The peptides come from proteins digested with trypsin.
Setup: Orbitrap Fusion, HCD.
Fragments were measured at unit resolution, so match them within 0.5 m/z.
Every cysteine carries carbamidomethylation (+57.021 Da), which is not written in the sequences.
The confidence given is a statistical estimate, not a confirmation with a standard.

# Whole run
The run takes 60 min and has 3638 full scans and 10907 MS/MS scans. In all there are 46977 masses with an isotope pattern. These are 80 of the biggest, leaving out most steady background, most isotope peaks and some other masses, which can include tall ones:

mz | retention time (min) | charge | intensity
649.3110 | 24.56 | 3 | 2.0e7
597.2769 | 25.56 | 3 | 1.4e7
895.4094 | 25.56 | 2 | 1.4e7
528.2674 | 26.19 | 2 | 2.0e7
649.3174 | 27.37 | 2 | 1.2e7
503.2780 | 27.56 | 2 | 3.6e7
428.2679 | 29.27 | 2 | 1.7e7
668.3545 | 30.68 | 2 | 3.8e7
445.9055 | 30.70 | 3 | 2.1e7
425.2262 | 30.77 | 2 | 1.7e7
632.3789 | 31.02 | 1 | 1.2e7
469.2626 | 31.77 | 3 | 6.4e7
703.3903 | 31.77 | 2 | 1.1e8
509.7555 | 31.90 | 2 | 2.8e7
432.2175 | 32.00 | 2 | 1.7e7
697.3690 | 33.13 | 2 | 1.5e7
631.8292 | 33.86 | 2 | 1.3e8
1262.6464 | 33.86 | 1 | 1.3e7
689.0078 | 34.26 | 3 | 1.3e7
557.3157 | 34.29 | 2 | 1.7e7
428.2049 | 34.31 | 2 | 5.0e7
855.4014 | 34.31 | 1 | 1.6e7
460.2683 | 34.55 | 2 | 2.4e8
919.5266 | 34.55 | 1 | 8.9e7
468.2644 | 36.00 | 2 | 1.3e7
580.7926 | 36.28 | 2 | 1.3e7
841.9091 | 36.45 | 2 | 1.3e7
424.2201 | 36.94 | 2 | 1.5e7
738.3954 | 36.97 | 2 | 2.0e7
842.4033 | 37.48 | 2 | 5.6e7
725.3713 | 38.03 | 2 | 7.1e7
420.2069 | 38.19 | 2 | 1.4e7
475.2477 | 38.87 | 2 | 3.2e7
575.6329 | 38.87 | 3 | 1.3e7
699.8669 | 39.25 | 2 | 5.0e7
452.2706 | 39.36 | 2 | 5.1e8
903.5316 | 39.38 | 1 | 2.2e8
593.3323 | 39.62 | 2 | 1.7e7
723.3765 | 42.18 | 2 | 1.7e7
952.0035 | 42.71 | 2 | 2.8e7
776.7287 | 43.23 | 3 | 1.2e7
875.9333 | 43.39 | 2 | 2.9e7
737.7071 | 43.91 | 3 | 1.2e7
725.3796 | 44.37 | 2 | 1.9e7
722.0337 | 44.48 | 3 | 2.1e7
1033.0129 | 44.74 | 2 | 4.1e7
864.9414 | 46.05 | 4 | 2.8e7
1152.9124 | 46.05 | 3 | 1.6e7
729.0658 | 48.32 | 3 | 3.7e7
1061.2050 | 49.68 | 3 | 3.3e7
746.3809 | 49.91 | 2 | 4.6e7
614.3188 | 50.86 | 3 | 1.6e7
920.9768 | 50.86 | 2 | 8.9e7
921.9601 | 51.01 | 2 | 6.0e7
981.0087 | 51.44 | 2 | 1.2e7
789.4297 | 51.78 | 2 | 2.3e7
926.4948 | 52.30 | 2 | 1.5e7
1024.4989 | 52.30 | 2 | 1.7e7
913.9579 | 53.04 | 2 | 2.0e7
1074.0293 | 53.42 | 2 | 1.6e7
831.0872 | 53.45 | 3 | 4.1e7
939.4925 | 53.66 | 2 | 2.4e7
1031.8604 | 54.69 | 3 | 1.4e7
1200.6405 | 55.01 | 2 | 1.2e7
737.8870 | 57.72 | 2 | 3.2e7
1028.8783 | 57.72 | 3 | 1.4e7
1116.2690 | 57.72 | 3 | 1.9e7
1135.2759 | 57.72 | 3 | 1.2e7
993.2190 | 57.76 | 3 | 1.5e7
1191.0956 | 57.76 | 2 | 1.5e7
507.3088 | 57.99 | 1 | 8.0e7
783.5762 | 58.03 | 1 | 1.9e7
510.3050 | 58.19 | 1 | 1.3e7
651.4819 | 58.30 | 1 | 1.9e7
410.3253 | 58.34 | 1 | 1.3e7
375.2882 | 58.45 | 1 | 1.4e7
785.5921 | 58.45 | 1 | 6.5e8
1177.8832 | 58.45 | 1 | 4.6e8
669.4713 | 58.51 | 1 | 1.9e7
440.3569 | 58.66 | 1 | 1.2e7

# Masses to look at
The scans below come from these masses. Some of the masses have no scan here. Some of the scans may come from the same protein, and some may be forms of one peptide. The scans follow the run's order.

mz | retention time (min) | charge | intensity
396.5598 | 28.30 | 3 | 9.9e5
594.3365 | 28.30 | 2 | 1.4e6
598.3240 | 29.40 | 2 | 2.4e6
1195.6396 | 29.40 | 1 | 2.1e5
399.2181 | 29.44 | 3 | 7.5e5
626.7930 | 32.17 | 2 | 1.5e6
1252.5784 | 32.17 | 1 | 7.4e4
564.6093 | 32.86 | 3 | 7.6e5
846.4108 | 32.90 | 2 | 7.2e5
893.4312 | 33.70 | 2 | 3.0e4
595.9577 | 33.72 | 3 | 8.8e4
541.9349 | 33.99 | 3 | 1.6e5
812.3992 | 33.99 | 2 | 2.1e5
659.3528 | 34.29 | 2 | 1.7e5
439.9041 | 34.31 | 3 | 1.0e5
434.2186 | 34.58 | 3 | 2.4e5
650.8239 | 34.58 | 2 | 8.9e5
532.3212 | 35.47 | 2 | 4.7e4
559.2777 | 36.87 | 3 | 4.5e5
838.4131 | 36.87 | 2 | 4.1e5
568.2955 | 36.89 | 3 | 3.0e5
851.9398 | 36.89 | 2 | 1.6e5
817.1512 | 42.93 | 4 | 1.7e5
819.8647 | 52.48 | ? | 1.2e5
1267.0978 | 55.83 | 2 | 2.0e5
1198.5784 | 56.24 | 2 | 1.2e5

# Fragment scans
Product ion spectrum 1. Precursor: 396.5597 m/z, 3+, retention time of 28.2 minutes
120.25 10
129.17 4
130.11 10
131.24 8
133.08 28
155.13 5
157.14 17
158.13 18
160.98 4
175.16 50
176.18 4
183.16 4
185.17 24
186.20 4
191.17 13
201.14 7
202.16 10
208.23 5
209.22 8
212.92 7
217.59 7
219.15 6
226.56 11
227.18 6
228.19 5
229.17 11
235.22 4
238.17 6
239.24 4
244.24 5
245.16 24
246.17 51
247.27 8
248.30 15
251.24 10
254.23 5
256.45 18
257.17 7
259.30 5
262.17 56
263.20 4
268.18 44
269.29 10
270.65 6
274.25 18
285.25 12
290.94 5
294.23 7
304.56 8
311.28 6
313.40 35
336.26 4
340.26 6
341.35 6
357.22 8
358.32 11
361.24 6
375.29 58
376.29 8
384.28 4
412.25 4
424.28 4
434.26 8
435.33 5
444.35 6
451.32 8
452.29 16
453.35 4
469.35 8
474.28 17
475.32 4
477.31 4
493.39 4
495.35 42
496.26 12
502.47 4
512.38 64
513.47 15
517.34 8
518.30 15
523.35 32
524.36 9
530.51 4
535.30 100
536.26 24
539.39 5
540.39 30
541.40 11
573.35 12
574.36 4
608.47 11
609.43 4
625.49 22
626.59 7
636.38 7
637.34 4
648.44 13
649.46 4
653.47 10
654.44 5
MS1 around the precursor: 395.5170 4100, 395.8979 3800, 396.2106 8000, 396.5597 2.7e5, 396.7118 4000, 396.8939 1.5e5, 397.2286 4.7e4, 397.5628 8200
Interpretation: KRPSALCLSR - high
Peaks accounted for: 175.16: y(1), 262.17: y(2), 375.29: y(3), 535.30: y(4), 648.44: y(5), 285.25: b(2), 469.35: b(4), 540.39: b(5), 653.47: b(6), 157.14: y(1)-H2O, 158.13: y(1)-NH3, 245.16: y(2)-NH3, 357.22: y(3)-H2O, 518.30: y(4)-NH3, 451.32: b(4)-H2O, 268.18: y(4)++ or b(2)-NH3, 452.29: y(8)++ or b(4)-NH3, 376.29: y(3) 13C, 536.26: y(4) 13C, 541.40: b(5) 13C, 649.46: y(5) 13C, 654.44: b(6) 13C

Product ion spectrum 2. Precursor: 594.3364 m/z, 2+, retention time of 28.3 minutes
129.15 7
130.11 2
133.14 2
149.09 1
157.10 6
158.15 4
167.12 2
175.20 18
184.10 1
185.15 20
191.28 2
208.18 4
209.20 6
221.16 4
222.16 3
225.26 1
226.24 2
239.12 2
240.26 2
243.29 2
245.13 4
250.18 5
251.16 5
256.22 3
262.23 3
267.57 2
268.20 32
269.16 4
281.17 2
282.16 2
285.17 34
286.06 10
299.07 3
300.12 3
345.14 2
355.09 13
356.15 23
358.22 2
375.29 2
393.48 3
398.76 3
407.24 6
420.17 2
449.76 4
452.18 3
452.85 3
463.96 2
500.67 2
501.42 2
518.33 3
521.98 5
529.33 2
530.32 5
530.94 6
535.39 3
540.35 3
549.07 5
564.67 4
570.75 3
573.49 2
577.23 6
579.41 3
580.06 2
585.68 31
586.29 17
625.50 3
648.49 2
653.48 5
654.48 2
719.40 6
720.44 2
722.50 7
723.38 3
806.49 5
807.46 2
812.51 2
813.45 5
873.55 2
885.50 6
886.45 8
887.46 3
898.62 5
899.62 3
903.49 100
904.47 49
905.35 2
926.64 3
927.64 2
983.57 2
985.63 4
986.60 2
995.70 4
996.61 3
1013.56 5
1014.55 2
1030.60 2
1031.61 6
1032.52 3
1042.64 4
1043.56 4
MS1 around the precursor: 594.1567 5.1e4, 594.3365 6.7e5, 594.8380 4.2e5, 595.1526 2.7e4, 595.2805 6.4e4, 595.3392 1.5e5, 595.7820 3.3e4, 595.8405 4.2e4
The same neutral mass as scan 1, in a different charge state and at about the same time. The peaks in common include that scan's b(2), b(5), b(6), y(1), y(2), y(3) and y(4).
Interpretation: KRPSALCLSR - high
Peaks accounted for: 175.20: y(1), 262.23: y(2), 375.29: y(3), 535.39: y(4), 719.40: y(6), 806.49: y(7), 903.49: y(8), 285.17: b(2), 540.35: b(5), 653.48: b(6), 813.45: b(7), 926.64: b(8), 1013.56: b(9), 157.10: y(1)-H2O, 245.13: y(2)-NH3, 358.22: y(3)-NH3, 885.50: y(8)-H2O, 886.45: y(8)-NH3, 268.20: b(2)-NH3, 585.68: prec-H2O++, 586.29: prec-NH3++, 654.48: b(6) 13C, 720.44: y(6) 13C, 807.46: y(7) 13C, 887.46: y(8)-NH3 13C, 904.47: y(8) 13C, 927.64: b(8) 13C, 1014.55: b(9) 13C

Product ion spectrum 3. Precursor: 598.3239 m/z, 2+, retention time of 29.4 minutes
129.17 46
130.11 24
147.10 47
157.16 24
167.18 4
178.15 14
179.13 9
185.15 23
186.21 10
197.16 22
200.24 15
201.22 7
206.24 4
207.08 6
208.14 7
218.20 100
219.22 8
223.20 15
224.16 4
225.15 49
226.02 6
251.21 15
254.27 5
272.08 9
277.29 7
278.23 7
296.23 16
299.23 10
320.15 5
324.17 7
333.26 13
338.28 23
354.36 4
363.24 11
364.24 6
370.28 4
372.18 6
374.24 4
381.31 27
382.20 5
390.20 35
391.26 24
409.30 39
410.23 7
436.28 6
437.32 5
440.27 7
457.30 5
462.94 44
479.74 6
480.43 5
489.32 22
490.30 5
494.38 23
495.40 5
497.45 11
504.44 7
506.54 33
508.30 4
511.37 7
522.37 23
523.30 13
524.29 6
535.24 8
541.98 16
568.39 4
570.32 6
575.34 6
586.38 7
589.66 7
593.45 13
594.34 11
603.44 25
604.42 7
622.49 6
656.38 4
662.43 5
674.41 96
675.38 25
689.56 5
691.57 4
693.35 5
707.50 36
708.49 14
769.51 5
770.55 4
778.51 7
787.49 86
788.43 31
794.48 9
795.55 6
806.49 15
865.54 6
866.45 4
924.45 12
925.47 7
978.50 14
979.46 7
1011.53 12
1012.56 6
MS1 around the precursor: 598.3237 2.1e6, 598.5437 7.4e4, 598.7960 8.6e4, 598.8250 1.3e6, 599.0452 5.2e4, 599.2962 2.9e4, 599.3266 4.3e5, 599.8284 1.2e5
Interpretation: LASHLANVGDAK - high
Peaks accounted for: 147.10: y(1), 218.20: y(2), 333.26: y(3), 390.20: y(4), 489.32: y(5), 603.44: y(6), 674.41: y(7), 787.49: y(8), 924.45: y(9), 462.94: y(9)++, 1011.53: y(10), 506.54: y(10)++, 541.98: y(11)++, 185.15: b(2), 272.08: b(3), 409.30: b(4), 522.37: b(5), 593.45: b(6), 707.50: b(7), 806.49: b(8), 978.50: b(10), 129.17: y(1)-H2O, 200.24: y(2)-H2O, 586.38: y(6)-NH3, 656.38: y(7)-H2O, 769.51: y(8)-H2O, 167.18: b(2)-H2O, 254.27: b(3)-H2O, 504.44: b(5)-H2O, 575.34: b(6)-H2O, 157.16: a(2), 381.31: a(4), 494.38: a(5), 778.51: a(8), 410.23: b(4) 13C, 490.30: y(5) 13C, 604.42: y(6) 13C, 675.38: y(7) 13C, 708.49: b(7) 13C, 788.43: y(8) 13C, 925.47: y(9) 13C, 979.46: b(10) 13C, 1012.56: y(10) 13C

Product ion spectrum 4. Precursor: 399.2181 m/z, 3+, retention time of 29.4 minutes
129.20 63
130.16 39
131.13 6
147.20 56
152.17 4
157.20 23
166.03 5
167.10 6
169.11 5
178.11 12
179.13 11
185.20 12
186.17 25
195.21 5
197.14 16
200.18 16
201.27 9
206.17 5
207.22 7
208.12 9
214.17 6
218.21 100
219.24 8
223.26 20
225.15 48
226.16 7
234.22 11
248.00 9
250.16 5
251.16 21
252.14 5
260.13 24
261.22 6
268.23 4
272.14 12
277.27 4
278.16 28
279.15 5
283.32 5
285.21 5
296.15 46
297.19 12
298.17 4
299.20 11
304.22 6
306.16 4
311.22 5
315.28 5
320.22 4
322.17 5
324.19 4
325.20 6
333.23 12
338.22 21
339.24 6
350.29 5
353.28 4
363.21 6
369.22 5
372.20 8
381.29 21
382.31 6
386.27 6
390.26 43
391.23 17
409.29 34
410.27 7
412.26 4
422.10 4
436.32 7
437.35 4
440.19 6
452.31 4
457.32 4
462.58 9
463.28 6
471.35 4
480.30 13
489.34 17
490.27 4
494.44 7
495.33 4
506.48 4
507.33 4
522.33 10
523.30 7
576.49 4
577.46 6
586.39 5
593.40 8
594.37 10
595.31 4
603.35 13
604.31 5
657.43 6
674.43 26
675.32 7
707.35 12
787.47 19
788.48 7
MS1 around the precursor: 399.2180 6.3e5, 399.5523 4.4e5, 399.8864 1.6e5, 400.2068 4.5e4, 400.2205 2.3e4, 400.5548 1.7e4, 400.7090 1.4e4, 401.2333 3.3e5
The same neutral mass as scan 3, in a different charge state and at about the same time. Recurring here: that scan's y(1), y(2), y(3), y(4), y(5), y(6), y(7) and y(8).
Interpretation: LASHLANVGDAK - high
Peaks accounted for: 147.20: y(1), 218.21: y(2), 333.23: y(3), 390.26: y(4), 489.34: y(5), 603.35: y(6), 674.43: y(7), 787.47: y(8), 185.20: b(2), 272.14: b(3), 409.29: b(4), 522.33: b(5), 593.40: b(6), 707.35: b(7), 129.20: y(1)-H2O, 200.18: y(2)-H2O, 372.20: y(4)-H2O, 471.35: y(5)-H2O, 157.20: a(2), 381.29: a(4), 410.27: b(4) 13C, 490.27: y(5) 13C, 604.31: y(6) 13C, 675.32: y(7) 13C

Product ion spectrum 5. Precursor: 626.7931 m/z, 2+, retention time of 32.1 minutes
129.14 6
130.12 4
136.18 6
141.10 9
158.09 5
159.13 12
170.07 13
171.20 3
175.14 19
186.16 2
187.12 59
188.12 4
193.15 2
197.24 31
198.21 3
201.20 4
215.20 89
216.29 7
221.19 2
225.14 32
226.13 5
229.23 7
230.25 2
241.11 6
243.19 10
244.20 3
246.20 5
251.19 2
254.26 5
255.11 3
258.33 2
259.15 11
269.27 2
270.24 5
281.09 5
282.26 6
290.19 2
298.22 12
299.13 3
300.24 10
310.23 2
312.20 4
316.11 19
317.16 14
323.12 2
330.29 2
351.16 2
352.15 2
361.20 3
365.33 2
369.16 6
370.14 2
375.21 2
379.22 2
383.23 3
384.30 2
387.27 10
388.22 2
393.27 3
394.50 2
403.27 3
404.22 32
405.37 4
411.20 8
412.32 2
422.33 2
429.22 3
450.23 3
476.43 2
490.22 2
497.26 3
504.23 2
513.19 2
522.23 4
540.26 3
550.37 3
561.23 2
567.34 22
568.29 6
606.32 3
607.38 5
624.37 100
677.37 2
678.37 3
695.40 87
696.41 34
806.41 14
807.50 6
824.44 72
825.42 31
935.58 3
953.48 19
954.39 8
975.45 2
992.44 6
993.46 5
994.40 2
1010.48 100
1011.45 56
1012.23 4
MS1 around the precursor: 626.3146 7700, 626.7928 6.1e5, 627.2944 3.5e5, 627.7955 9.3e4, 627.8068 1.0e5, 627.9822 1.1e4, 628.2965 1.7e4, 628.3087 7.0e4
Interpretation: ELGEEAGYSAAR - high
Peaks accounted for: 175.14: y(1), 246.20: y(2), 404.22: y(4), 567.34: y(5), 624.37: y(6), 695.40: y(7), 824.44: y(8), 953.48: y(9), 1010.48: y(10), 243.19: b(2), 300.24: b(3), 429.22: b(4), 158.09: y(1)-NH3, 229.23: y(2)-NH3, 387.27: y(4)-NH3, 550.37: y(5)-NH3, 606.32: y(6)-H2O, 607.38: y(6)-NH3, 677.37: y(7)-H2O, 678.37: y(7)-NH3, 806.41: y(8)-H2O, 992.44: y(10)-H2O, 225.14: b(2)-H2O, 282.26: b(3)-H2O, 411.20: b(4)-H2O, 540.26: b(5)-H2O, 215.20: a(2), 136.18: Imm-Y, 388.22: y(4)-NH3 13C, 405.37: y(4) 13C, 412.32: b(4)-H2O 13C, 568.29: y(5) 13C, 696.41: y(7) 13C, 825.42: y(8) 13C, 954.39: y(9) 13C, 1011.45: y(10) 13C

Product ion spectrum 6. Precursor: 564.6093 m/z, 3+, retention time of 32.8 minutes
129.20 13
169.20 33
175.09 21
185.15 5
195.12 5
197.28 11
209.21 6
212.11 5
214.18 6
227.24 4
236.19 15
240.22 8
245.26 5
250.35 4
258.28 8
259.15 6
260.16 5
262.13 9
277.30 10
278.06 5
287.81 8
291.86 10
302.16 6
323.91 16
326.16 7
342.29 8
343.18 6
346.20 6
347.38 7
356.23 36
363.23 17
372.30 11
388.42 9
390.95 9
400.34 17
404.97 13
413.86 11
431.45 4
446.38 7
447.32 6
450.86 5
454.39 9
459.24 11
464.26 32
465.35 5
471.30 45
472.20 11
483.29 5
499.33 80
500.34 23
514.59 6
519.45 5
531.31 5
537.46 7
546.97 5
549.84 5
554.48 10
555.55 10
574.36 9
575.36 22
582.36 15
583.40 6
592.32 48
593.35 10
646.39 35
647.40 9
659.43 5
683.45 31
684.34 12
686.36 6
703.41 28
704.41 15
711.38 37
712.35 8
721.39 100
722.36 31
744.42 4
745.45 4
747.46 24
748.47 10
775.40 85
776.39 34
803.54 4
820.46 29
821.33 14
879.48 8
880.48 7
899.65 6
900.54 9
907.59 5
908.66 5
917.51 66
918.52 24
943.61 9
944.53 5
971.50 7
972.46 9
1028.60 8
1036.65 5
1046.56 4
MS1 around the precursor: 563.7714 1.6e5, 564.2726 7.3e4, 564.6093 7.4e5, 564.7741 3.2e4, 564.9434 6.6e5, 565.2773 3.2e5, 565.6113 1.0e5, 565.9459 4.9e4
Interpretation: RGWVM[+15.9949]EPVEQTTSR - high
Peaks accounted for: 175.09: y(1), 262.13: y(2), 363.23: y(3), 464.26: y(4), 592.32: y(5), 721.39: y(6), 820.46: y(7), 917.51: y(8), 459.24: y(8)++, 1046.56: y(9), 214.18: b(2), 400.34: b(3), 499.33: b(4), 646.39: b(5), 323.91: b(5)++, 775.40: b(6), 388.42: b(6)++, 971.50: b(8), 346.20: y(3)-NH3, 574.36: y(5)-H2O, 575.36: y(5)-NH3, 703.41: y(6)-H2O, 129.20: a(1), 372.30: a(3), 471.30: a(4), 465.35: y(4) 13C, 500.34: b(4) 13C, 593.35: y(5) 13C, 647.40: b(5) 13C, 722.36: y(6) 13C, 776.39: b(6) 13C, 821.33: y(7) 13C, 918.52: y(8) 13C

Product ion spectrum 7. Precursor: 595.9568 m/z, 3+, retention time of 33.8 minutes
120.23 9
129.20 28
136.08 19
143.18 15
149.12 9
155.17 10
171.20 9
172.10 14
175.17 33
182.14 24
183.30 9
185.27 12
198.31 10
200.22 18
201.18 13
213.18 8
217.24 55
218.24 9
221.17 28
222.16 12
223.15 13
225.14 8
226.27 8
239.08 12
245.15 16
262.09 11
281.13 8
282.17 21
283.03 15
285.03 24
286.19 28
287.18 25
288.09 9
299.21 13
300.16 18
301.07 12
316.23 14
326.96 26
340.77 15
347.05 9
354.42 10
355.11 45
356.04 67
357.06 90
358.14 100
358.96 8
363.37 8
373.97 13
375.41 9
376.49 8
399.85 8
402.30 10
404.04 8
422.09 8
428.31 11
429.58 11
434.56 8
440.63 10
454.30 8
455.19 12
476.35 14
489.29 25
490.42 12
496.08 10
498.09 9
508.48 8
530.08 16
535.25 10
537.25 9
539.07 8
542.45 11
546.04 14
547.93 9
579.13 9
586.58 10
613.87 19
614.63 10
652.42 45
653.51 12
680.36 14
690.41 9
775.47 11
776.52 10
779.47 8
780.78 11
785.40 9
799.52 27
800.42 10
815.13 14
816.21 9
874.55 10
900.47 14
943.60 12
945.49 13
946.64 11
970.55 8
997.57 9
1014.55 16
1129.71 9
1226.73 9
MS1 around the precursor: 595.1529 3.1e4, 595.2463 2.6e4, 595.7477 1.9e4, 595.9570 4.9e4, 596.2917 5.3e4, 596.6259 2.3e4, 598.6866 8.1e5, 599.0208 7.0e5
Interpretation: QAVM[+15.9949]NPDNTFYSVKR - high
Peaks accounted for: 175.17: y(1), 402.30: y(3), 489.29: y(4), 652.42: y(5), 799.52: y(6), 900.47: y(7), 1014.55: y(8), 1226.73: y(10), 613.87: y(10)++, 200.22: b(2), 299.21: b(3), 286.19: y(2)-NH3, 182.14: b(2)-H2O, 282.17: b(3)-NH3, 172.10: a(2), 120.23: Imm-F, 136.08: Imm-Y, 653.51: y(5) 13C, 800.42: y(6) 13C

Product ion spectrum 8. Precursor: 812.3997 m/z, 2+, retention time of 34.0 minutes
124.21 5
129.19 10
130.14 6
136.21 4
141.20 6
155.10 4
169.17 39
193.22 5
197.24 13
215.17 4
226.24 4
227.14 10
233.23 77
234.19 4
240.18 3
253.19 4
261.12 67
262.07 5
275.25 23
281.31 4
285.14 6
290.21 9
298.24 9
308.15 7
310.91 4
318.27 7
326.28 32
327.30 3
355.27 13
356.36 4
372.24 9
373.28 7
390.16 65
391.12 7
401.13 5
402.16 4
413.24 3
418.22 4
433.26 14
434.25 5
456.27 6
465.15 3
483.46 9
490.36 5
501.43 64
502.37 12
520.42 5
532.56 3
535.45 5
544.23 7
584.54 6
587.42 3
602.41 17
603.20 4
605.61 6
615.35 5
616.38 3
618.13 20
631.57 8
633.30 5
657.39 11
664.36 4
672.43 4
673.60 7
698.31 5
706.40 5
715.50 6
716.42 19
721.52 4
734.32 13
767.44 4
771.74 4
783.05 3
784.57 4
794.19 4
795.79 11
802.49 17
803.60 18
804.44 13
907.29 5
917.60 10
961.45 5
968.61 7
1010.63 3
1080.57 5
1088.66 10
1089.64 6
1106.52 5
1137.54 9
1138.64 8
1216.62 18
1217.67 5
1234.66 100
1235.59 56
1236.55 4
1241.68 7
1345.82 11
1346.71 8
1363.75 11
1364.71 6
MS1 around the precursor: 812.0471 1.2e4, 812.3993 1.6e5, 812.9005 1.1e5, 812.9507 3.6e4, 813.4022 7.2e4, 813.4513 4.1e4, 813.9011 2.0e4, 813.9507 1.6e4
Interpretation: M[+15.9949]IEPGYDSLTPEKK - high
Peaks accounted for: 275.25: y(2), 501.43: y(4), 602.41: y(5), 715.50: y(6), 802.49: y(7), 917.60: y(8), 1080.57: y(9), 1137.54: y(10), 1234.66: y(11), 618.13: y(11)++, 1363.75: y(12), 261.12: b(2), 390.16: b(3), 544.23: b(5), 129.19: y(1)-H2O, 784.57: y(7)-H2O, 1216.62: y(11)-H2O, 372.24: b(3)-H2O, 233.23: a(2), 803.60: prec-H2O++, 136.21: Imm-Y, 391.12: b(3) 13C, 502.37: y(4) 13C, 1138.64: y(10) 13C, 1235.59: y(11) 13C, 1364.71: y(12) 13C

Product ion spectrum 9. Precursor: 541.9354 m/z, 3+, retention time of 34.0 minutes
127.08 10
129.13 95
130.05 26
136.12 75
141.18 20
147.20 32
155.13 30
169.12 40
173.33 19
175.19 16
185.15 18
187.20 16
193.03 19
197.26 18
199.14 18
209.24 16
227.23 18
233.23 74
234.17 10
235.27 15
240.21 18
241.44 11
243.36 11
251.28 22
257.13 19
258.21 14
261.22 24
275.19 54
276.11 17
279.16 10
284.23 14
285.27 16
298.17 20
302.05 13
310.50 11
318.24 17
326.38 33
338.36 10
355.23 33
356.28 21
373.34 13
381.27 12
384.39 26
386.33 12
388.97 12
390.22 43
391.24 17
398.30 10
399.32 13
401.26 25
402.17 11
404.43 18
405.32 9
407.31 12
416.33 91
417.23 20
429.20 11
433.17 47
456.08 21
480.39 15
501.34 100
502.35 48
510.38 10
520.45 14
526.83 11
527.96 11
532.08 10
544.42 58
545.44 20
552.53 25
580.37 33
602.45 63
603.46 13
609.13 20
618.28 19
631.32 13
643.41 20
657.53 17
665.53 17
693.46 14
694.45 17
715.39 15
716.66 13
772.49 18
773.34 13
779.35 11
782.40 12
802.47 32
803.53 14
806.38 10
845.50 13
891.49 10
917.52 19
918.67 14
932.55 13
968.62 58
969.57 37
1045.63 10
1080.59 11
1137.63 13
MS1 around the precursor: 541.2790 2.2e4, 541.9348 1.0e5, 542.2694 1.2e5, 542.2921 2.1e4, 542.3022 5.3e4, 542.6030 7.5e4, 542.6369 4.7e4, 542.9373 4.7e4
The same neutral mass as scan 8, at another charge and at about the same time. Recurring here: that scan's b(5), y(2), y(4), y(5), y(7), y(8), y(9) and y(10).
Interpretation: M[+15.9949]IEPGYDSLTPEKK - high
Peaks accounted for: 147.20: y(1), 275.19: y(2), 404.43: y(3), 501.34: y(4), 602.45: y(5), 802.47: y(7), 917.52: y(8), 1080.59: y(9), 1137.63: y(10), 261.22: b(2), 390.22: b(3), 544.42: b(5), 129.13: y(1)-H2O, 386.33: y(3)-H2O, 233.23: a(2), 136.12: Imm-Y, 545.44: b(5) 13C, 603.46: y(5) 13C, 803.53: y(7) 13C, 918.67: y(8) 13C

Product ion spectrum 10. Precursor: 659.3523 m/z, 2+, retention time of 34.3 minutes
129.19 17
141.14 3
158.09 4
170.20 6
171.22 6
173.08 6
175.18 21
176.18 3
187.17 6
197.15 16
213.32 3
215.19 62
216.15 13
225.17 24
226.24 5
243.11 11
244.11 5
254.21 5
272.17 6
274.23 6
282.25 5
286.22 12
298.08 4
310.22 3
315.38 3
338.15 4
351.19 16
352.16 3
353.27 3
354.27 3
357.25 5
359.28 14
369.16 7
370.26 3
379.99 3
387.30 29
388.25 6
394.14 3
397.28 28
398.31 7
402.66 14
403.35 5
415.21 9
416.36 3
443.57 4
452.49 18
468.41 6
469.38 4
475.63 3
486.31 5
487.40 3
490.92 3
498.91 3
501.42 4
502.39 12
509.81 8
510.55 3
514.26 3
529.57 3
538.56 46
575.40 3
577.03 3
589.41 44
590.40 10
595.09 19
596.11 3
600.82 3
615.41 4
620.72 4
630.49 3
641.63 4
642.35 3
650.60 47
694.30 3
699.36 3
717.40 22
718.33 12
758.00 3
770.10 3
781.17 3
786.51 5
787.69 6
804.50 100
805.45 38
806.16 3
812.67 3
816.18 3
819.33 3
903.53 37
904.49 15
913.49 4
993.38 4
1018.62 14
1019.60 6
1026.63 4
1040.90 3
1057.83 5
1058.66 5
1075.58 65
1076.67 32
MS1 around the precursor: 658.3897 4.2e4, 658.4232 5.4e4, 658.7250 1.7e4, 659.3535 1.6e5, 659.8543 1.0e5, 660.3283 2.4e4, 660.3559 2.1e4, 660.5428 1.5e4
Interpretation: ELGDVSKSDLVR - high
Peaks accounted for: 175.18: y(1), 274.23: y(2), 387.30: y(3), 502.39: y(4), 589.41: y(5), 717.40: y(6), 359.28: y(6)++, 804.50: y(7), 402.66: y(7)++, 903.53: y(8), 452.49: y(8)++, 1018.62: y(9), 1075.58: y(10), 538.56: y(10)++, 595.09: y(11)++, 243.11: b(2), 415.21: b(4), 514.26: b(5), 158.09: y(1)-NH3, 786.51: y(7)-H2O, 225.17: b(2)-H2O, 282.25: b(3)-H2O, 397.28: b(4)-H2O, 913.49: b(9)-H2O, 1026.63: b(10)-H2O, 215.19: a(2), 272.17: a(3), 486.31: a(5), 650.60: prec-H2O++, 388.25: y(3) 13C, 398.31: b(4)-H2O 13C, 416.36: b(4) 13C, 590.40: y(5) 13C, 718.33: y(6) 13C, 805.45: y(7) 13C, 904.49: y(8) 13C, 1019.60: y(9) 13C, 1076.67: y(10) 13C

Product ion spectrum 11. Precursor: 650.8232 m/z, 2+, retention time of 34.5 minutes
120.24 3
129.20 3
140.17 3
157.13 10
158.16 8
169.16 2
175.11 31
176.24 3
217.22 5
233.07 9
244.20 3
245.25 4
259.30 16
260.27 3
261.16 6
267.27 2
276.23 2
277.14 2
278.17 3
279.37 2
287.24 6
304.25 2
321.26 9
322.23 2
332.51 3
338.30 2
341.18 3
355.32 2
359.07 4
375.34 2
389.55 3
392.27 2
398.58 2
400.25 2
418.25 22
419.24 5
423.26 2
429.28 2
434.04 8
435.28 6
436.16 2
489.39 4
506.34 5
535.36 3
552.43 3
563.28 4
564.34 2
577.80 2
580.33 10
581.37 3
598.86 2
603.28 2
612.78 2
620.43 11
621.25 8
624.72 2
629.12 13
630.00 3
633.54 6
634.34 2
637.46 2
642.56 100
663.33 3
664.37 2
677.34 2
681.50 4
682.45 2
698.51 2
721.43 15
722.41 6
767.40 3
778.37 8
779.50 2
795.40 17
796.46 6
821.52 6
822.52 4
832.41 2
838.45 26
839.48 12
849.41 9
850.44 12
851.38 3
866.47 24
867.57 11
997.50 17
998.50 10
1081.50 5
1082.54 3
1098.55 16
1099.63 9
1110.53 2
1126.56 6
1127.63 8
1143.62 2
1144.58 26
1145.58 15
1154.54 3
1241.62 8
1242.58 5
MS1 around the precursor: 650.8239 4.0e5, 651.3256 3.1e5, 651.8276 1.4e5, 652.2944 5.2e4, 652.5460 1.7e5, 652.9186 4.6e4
Interpretation: RFFETNAPYR - high
Peaks accounted for: 175.11: y(1), 338.30: y(2), 435.28: y(3), 506.34: y(4), 620.43: y(5), 721.43: y(6), 850.44: y(7), 997.50: y(8), 1144.58: y(9), 304.25: b(2), 580.33: b(4), 681.50: b(5), 795.40: b(6), 866.47: b(7), 434.04: b(7)++, 157.13: y(1)-H2O, 321.26: y(2)-NH3, 418.25: y(3)-NH3, 603.28: y(5)-NH3, 832.41: y(7)-H2O, 1127.63: y(9)-NH3, 287.24: b(2)-NH3, 563.28: b(4)-NH3, 663.33: b(5)-H2O, 778.37: b(6)-NH3, 849.41: b(7)-NH3, 129.20: a(1), 276.23: a(2), 423.26: a(3), 767.40: a(6), 838.45: a(7), 1098.55: a(9), 120.24: Imm-F, 419.24: y(3)-NH3 13C, 436.16: y(3) 13C, 564.34: b(4)-NH3 13C, 581.37: b(4) 13C, 682.45: b(5) 13C, 722.41: y(6) 13C, 779.50: b(6)-NH3 13C, 796.46: b(6) 13C, 851.38: y(7) 13C, 867.57: b(7) 13C, 998.50: y(8) 13C, 1145.58: y(9) 13C

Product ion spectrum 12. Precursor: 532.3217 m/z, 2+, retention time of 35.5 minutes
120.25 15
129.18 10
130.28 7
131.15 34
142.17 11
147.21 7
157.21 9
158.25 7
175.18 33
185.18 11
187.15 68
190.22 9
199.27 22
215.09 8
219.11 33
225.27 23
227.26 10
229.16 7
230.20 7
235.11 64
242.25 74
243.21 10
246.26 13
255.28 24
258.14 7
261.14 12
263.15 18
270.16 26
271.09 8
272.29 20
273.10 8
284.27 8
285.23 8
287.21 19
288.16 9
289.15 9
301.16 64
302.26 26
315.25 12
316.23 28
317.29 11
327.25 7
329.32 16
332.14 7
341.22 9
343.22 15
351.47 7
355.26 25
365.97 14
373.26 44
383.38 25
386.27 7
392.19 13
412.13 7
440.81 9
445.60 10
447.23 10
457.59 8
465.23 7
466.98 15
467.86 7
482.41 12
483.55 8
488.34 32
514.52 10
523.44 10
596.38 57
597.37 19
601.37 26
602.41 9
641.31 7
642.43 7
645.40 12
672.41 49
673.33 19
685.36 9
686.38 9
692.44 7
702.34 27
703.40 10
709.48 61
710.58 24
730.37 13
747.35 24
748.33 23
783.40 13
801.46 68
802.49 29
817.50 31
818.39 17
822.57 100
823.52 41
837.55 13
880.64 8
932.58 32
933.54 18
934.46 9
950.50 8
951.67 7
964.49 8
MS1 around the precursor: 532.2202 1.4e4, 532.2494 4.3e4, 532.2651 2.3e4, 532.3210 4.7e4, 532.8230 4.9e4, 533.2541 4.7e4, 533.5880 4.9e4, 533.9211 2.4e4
Interpretation: LQILNVHAR - high
Peaks accounted for: 175.18: y(1), 246.26: y(2), 383.38: y(3), 482.41: y(4), 596.38: y(5), 709.48: y(6), 822.57: y(7), 950.50: y(8), 242.25: b(2), 355.26: b(3), 157.21: y(1)-H2O, 229.16: y(2)-NH3, 465.23: y(4)-NH3, 692.44: y(6)-NH3, 225.27: b(2)-NH3, 327.25: a(3), 523.44: prec-H2O++, 597.37: y(5) 13C, 710.58: y(6) 13C, 823.52: y(7) 13C

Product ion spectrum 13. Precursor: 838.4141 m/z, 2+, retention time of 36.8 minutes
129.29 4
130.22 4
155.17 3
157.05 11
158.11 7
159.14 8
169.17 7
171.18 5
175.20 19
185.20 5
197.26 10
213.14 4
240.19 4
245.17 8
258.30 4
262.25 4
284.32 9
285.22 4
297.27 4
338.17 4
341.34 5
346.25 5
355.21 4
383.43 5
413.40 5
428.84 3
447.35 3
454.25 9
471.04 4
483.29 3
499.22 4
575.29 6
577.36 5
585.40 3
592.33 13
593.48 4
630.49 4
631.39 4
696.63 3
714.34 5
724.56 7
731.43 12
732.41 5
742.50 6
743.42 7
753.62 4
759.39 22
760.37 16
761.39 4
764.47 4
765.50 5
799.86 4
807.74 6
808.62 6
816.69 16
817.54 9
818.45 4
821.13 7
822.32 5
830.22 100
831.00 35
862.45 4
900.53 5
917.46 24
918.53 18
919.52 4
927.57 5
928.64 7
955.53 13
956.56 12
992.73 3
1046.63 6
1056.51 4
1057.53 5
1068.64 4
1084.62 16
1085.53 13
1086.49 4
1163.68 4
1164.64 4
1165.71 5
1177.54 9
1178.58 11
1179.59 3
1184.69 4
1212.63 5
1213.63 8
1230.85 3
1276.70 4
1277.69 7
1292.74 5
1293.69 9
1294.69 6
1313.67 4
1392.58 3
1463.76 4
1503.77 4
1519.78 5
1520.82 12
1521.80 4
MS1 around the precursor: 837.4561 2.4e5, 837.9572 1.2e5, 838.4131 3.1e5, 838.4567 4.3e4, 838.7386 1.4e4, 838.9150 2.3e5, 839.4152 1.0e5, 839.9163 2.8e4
Against scan 6, the neutral mass is about 15.99 Da lighter. Shared peaks include scan 6's b(4), y(1), y(2), y(5), y(8) and y(9). Moved by the same mass: scan 6's b(6) to 759.39, b(8) to 955.53.
Interpretation: RGWVMEPVEQTTSR - high
Peaks accounted for: 175.20: y(1), 262.25: y(2), 592.33: y(5), 917.46: y(8), 1046.63: y(9), 1177.54: y(10), 1276.70: y(11), 1519.78: y(13), 499.22: b(4), 759.39: b(6), 955.53: b(8), 1084.62: b(9), 1212.63: b(10), 1313.67: b(11), 157.05: y(1)-H2O, 245.17: y(2)-NH3, 346.25: y(3)-NH3, 575.29: y(5)-NH3, 900.53: y(8)-NH3, 197.26: b(2)-NH3, 731.43: a(6), 1056.51: a(9), 159.14: Imm-W, 593.48: y(5) 13C, 918.53: y(8) 13C, 1085.53: b(9) 13C

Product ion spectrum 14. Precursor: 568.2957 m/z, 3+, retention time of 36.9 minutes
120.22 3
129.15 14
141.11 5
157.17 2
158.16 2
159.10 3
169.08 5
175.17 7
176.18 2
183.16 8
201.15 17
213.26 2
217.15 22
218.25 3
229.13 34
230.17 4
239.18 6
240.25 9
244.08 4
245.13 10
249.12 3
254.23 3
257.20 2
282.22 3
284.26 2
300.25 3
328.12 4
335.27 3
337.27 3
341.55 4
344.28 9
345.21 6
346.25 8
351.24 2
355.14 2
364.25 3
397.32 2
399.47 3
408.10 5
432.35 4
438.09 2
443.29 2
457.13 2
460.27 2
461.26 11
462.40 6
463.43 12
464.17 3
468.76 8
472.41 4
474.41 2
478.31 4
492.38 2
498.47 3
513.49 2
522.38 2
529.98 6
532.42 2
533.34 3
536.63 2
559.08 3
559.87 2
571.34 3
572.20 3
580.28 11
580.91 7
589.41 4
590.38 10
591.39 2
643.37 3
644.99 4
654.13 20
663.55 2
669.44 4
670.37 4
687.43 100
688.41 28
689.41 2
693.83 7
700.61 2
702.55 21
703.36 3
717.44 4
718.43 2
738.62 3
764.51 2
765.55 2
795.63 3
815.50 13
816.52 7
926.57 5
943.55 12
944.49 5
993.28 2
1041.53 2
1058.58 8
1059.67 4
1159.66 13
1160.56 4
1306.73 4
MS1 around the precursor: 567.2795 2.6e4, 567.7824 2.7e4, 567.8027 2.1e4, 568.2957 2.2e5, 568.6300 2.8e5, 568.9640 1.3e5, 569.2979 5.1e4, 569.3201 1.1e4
Interpretation: LDAPFTDQKPGTSGLR - high
Peaks accounted for: 175.17: y(1), 432.35: y(4), 533.34: y(5), 590.38: y(6), 687.43: y(7), 344.28: y(7)++, 815.50: y(8), 943.55: y(9), 472.41: y(9)++, 1058.58: y(10), 1159.66: y(11), 580.28: y(11)++, 1306.73: y(12), 654.13: y(12)++, 702.55: y(13)++, 795.63: y(15)++, 229.13: b(2), 300.25: b(3), 157.17: y(1)-H2O, 669.44: y(7)-H2O, 670.37: y(7)-NH3, 926.57: y(9)-NH3, 463.43: y(9)-H2O++, 282.22: b(3)-H2O, 201.15: a(2), 120.22: Imm-F, 591.39: y(6) 13C, 688.41: y(7) 13C, 816.52: y(8) 13C, 944.49: y(9) 13C, 1059.67: y(10) 13C, 1160.56: y(11) 13C

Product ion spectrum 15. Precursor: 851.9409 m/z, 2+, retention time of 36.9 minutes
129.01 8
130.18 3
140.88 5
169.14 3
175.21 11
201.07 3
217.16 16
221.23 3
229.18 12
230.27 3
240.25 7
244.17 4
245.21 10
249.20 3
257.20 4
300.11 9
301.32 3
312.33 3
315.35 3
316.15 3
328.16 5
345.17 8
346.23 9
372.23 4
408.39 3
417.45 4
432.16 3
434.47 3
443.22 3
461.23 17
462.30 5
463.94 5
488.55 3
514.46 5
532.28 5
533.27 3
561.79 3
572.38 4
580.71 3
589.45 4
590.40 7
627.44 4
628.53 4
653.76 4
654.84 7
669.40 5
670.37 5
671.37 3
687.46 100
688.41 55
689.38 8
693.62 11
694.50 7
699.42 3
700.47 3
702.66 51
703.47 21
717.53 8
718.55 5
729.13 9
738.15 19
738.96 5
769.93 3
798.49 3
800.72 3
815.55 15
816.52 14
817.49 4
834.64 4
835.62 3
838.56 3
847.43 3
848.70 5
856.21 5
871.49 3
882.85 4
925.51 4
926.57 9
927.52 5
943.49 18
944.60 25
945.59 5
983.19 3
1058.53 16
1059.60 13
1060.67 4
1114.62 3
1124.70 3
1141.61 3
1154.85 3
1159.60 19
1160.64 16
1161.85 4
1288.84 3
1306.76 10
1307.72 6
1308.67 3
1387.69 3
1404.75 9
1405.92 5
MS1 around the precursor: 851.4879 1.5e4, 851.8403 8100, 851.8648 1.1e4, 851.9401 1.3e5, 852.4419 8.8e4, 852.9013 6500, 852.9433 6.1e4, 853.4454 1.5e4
The same neutral mass as scan 14, at another charge and at about the same time. The peaks in common include that scan's y(6), y(7), y(8), y(9), y(10), y(11), y(12) and y(13)++.
Interpretation: LDAPFTDQKPGTSGLR - high
Peaks accounted for: 175.21: y(1), 590.40: y(6), 687.46: y(7), 815.55: y(8), 943.49: y(9), 1058.53: y(10), 1159.60: y(11), 1306.76: y(12), 702.66: y(13)++, 738.15: y(14)++, 229.18: b(2), 300.11: b(3), 572.38: y(6)-H2O, 669.40: y(7)-H2O, 670.37: y(7)-NH3, 798.49: y(8)-NH3, 925.51: y(9)-H2O, 926.57: y(9)-NH3, 1141.61: y(11)-H2O, 693.62: y(13)-H2O++, 729.13: y(14)-H2O++, 627.44: b(6)-H2O, 871.49: b(8)-NH3, 1387.69: a(14), 688.41: y(7) 13C, 927.52: y(9)-NH3 13C, 1059.60: y(10) 13C, 1160.64: y(11) 13C, 1307.72: y(12) 13C

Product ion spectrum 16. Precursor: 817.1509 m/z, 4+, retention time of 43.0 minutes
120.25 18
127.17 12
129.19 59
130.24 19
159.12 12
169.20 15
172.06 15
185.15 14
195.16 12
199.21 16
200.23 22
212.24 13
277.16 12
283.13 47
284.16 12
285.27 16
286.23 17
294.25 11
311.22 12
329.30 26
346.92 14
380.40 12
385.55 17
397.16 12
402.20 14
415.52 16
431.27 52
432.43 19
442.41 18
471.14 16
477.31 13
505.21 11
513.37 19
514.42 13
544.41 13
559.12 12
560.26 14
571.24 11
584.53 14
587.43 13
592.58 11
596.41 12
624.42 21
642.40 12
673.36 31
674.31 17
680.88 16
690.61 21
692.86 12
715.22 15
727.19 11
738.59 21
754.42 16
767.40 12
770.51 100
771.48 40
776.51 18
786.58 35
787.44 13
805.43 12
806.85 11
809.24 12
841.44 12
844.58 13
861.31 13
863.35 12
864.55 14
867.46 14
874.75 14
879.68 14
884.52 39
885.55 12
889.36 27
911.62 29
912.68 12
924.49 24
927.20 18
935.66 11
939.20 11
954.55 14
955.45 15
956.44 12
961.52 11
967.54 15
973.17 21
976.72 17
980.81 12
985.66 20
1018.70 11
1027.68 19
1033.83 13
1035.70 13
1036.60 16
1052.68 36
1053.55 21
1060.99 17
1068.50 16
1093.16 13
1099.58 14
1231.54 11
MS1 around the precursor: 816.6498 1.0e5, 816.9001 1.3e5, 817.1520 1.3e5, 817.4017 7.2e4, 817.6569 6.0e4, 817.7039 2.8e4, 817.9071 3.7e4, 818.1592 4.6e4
Interpretation: AKEIADSDPGKYFMPGQFDNPANPEIHFK picked at isotope +2 - medium; AKEIADSDPGKYFMPGQFDN[+0.9840]PANPEIHFK picked at isotope +1 - very low; AKEIADSDPGKYFMPGQFDNPAN[+0.9840]PEIHFK picked at isotope +1 - very low
A deamidated peptide is hard to tell from a heavier isotope of the unmodified one.
Peaks accounted for under the best match: 294.25: y(2), 431.27: y(3), 544.41: y(4), 673.36: y(5), 770.51: y(6), 884.52: y(7), 1052.68: y(9), 200.23: b(2), 329.30: b(3), 442.41: b(4), 513.37: b(5), 129.19: y(1)-H2O, 867.46: y(7)-NH3, 311.22: b(3)-H2O, 967.54: b(10)-NH3, 120.25: Imm-F, 432.43: y(3) 13C, 674.31: y(5) 13C, 771.48: y(6) 13C, 885.55: y(7) 13C, 1053.55: y(9) 13C

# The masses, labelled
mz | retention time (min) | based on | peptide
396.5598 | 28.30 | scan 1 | KRPSALCLSR
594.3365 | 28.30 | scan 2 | KRPSALCLSR
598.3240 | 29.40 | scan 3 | LASHLANVGDAK
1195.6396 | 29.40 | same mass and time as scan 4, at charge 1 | LASHLANVGDAK
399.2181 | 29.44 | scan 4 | LASHLANVGDAK
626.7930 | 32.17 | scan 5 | ELGEEAGYSAAR
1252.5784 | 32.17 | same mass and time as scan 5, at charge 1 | ELGEEAGYSAAR
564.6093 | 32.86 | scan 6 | RGWVM[+15.9949]EPVEQTTSR
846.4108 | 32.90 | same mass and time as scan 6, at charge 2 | RGWVM[+15.9949]EPVEQTTSR
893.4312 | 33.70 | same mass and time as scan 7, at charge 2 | QAVM[+15.9949]NPDNTFYSVKR
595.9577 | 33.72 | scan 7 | QAVM[+15.9949]NPDNTFYSVKR
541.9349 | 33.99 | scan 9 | M[+15.9949]IEPGYDSLTPEKK
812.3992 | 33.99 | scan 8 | M[+15.9949]IEPGYDSLTPEKK
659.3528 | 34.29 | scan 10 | ELGDVSKSDLVR
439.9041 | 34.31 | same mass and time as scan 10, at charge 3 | ELGDVSKSDLVR
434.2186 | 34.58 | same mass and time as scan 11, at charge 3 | RFFETNAPYR
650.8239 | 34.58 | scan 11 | RFFETNAPYR
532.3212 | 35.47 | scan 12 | LQILNVHAR
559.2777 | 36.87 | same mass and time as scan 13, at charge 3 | RGWVMEPVEQTTSR
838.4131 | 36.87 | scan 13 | RGWVMEPVEQTTSR
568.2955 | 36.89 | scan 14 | LDAPFTDQKPGTSGLR
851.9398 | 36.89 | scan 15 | LDAPFTDQKPGTSGLR
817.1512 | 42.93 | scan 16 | AKEIADSDPGKYFMPGQFDNPANPEIHFK picked at isotope +2 (uncertain)
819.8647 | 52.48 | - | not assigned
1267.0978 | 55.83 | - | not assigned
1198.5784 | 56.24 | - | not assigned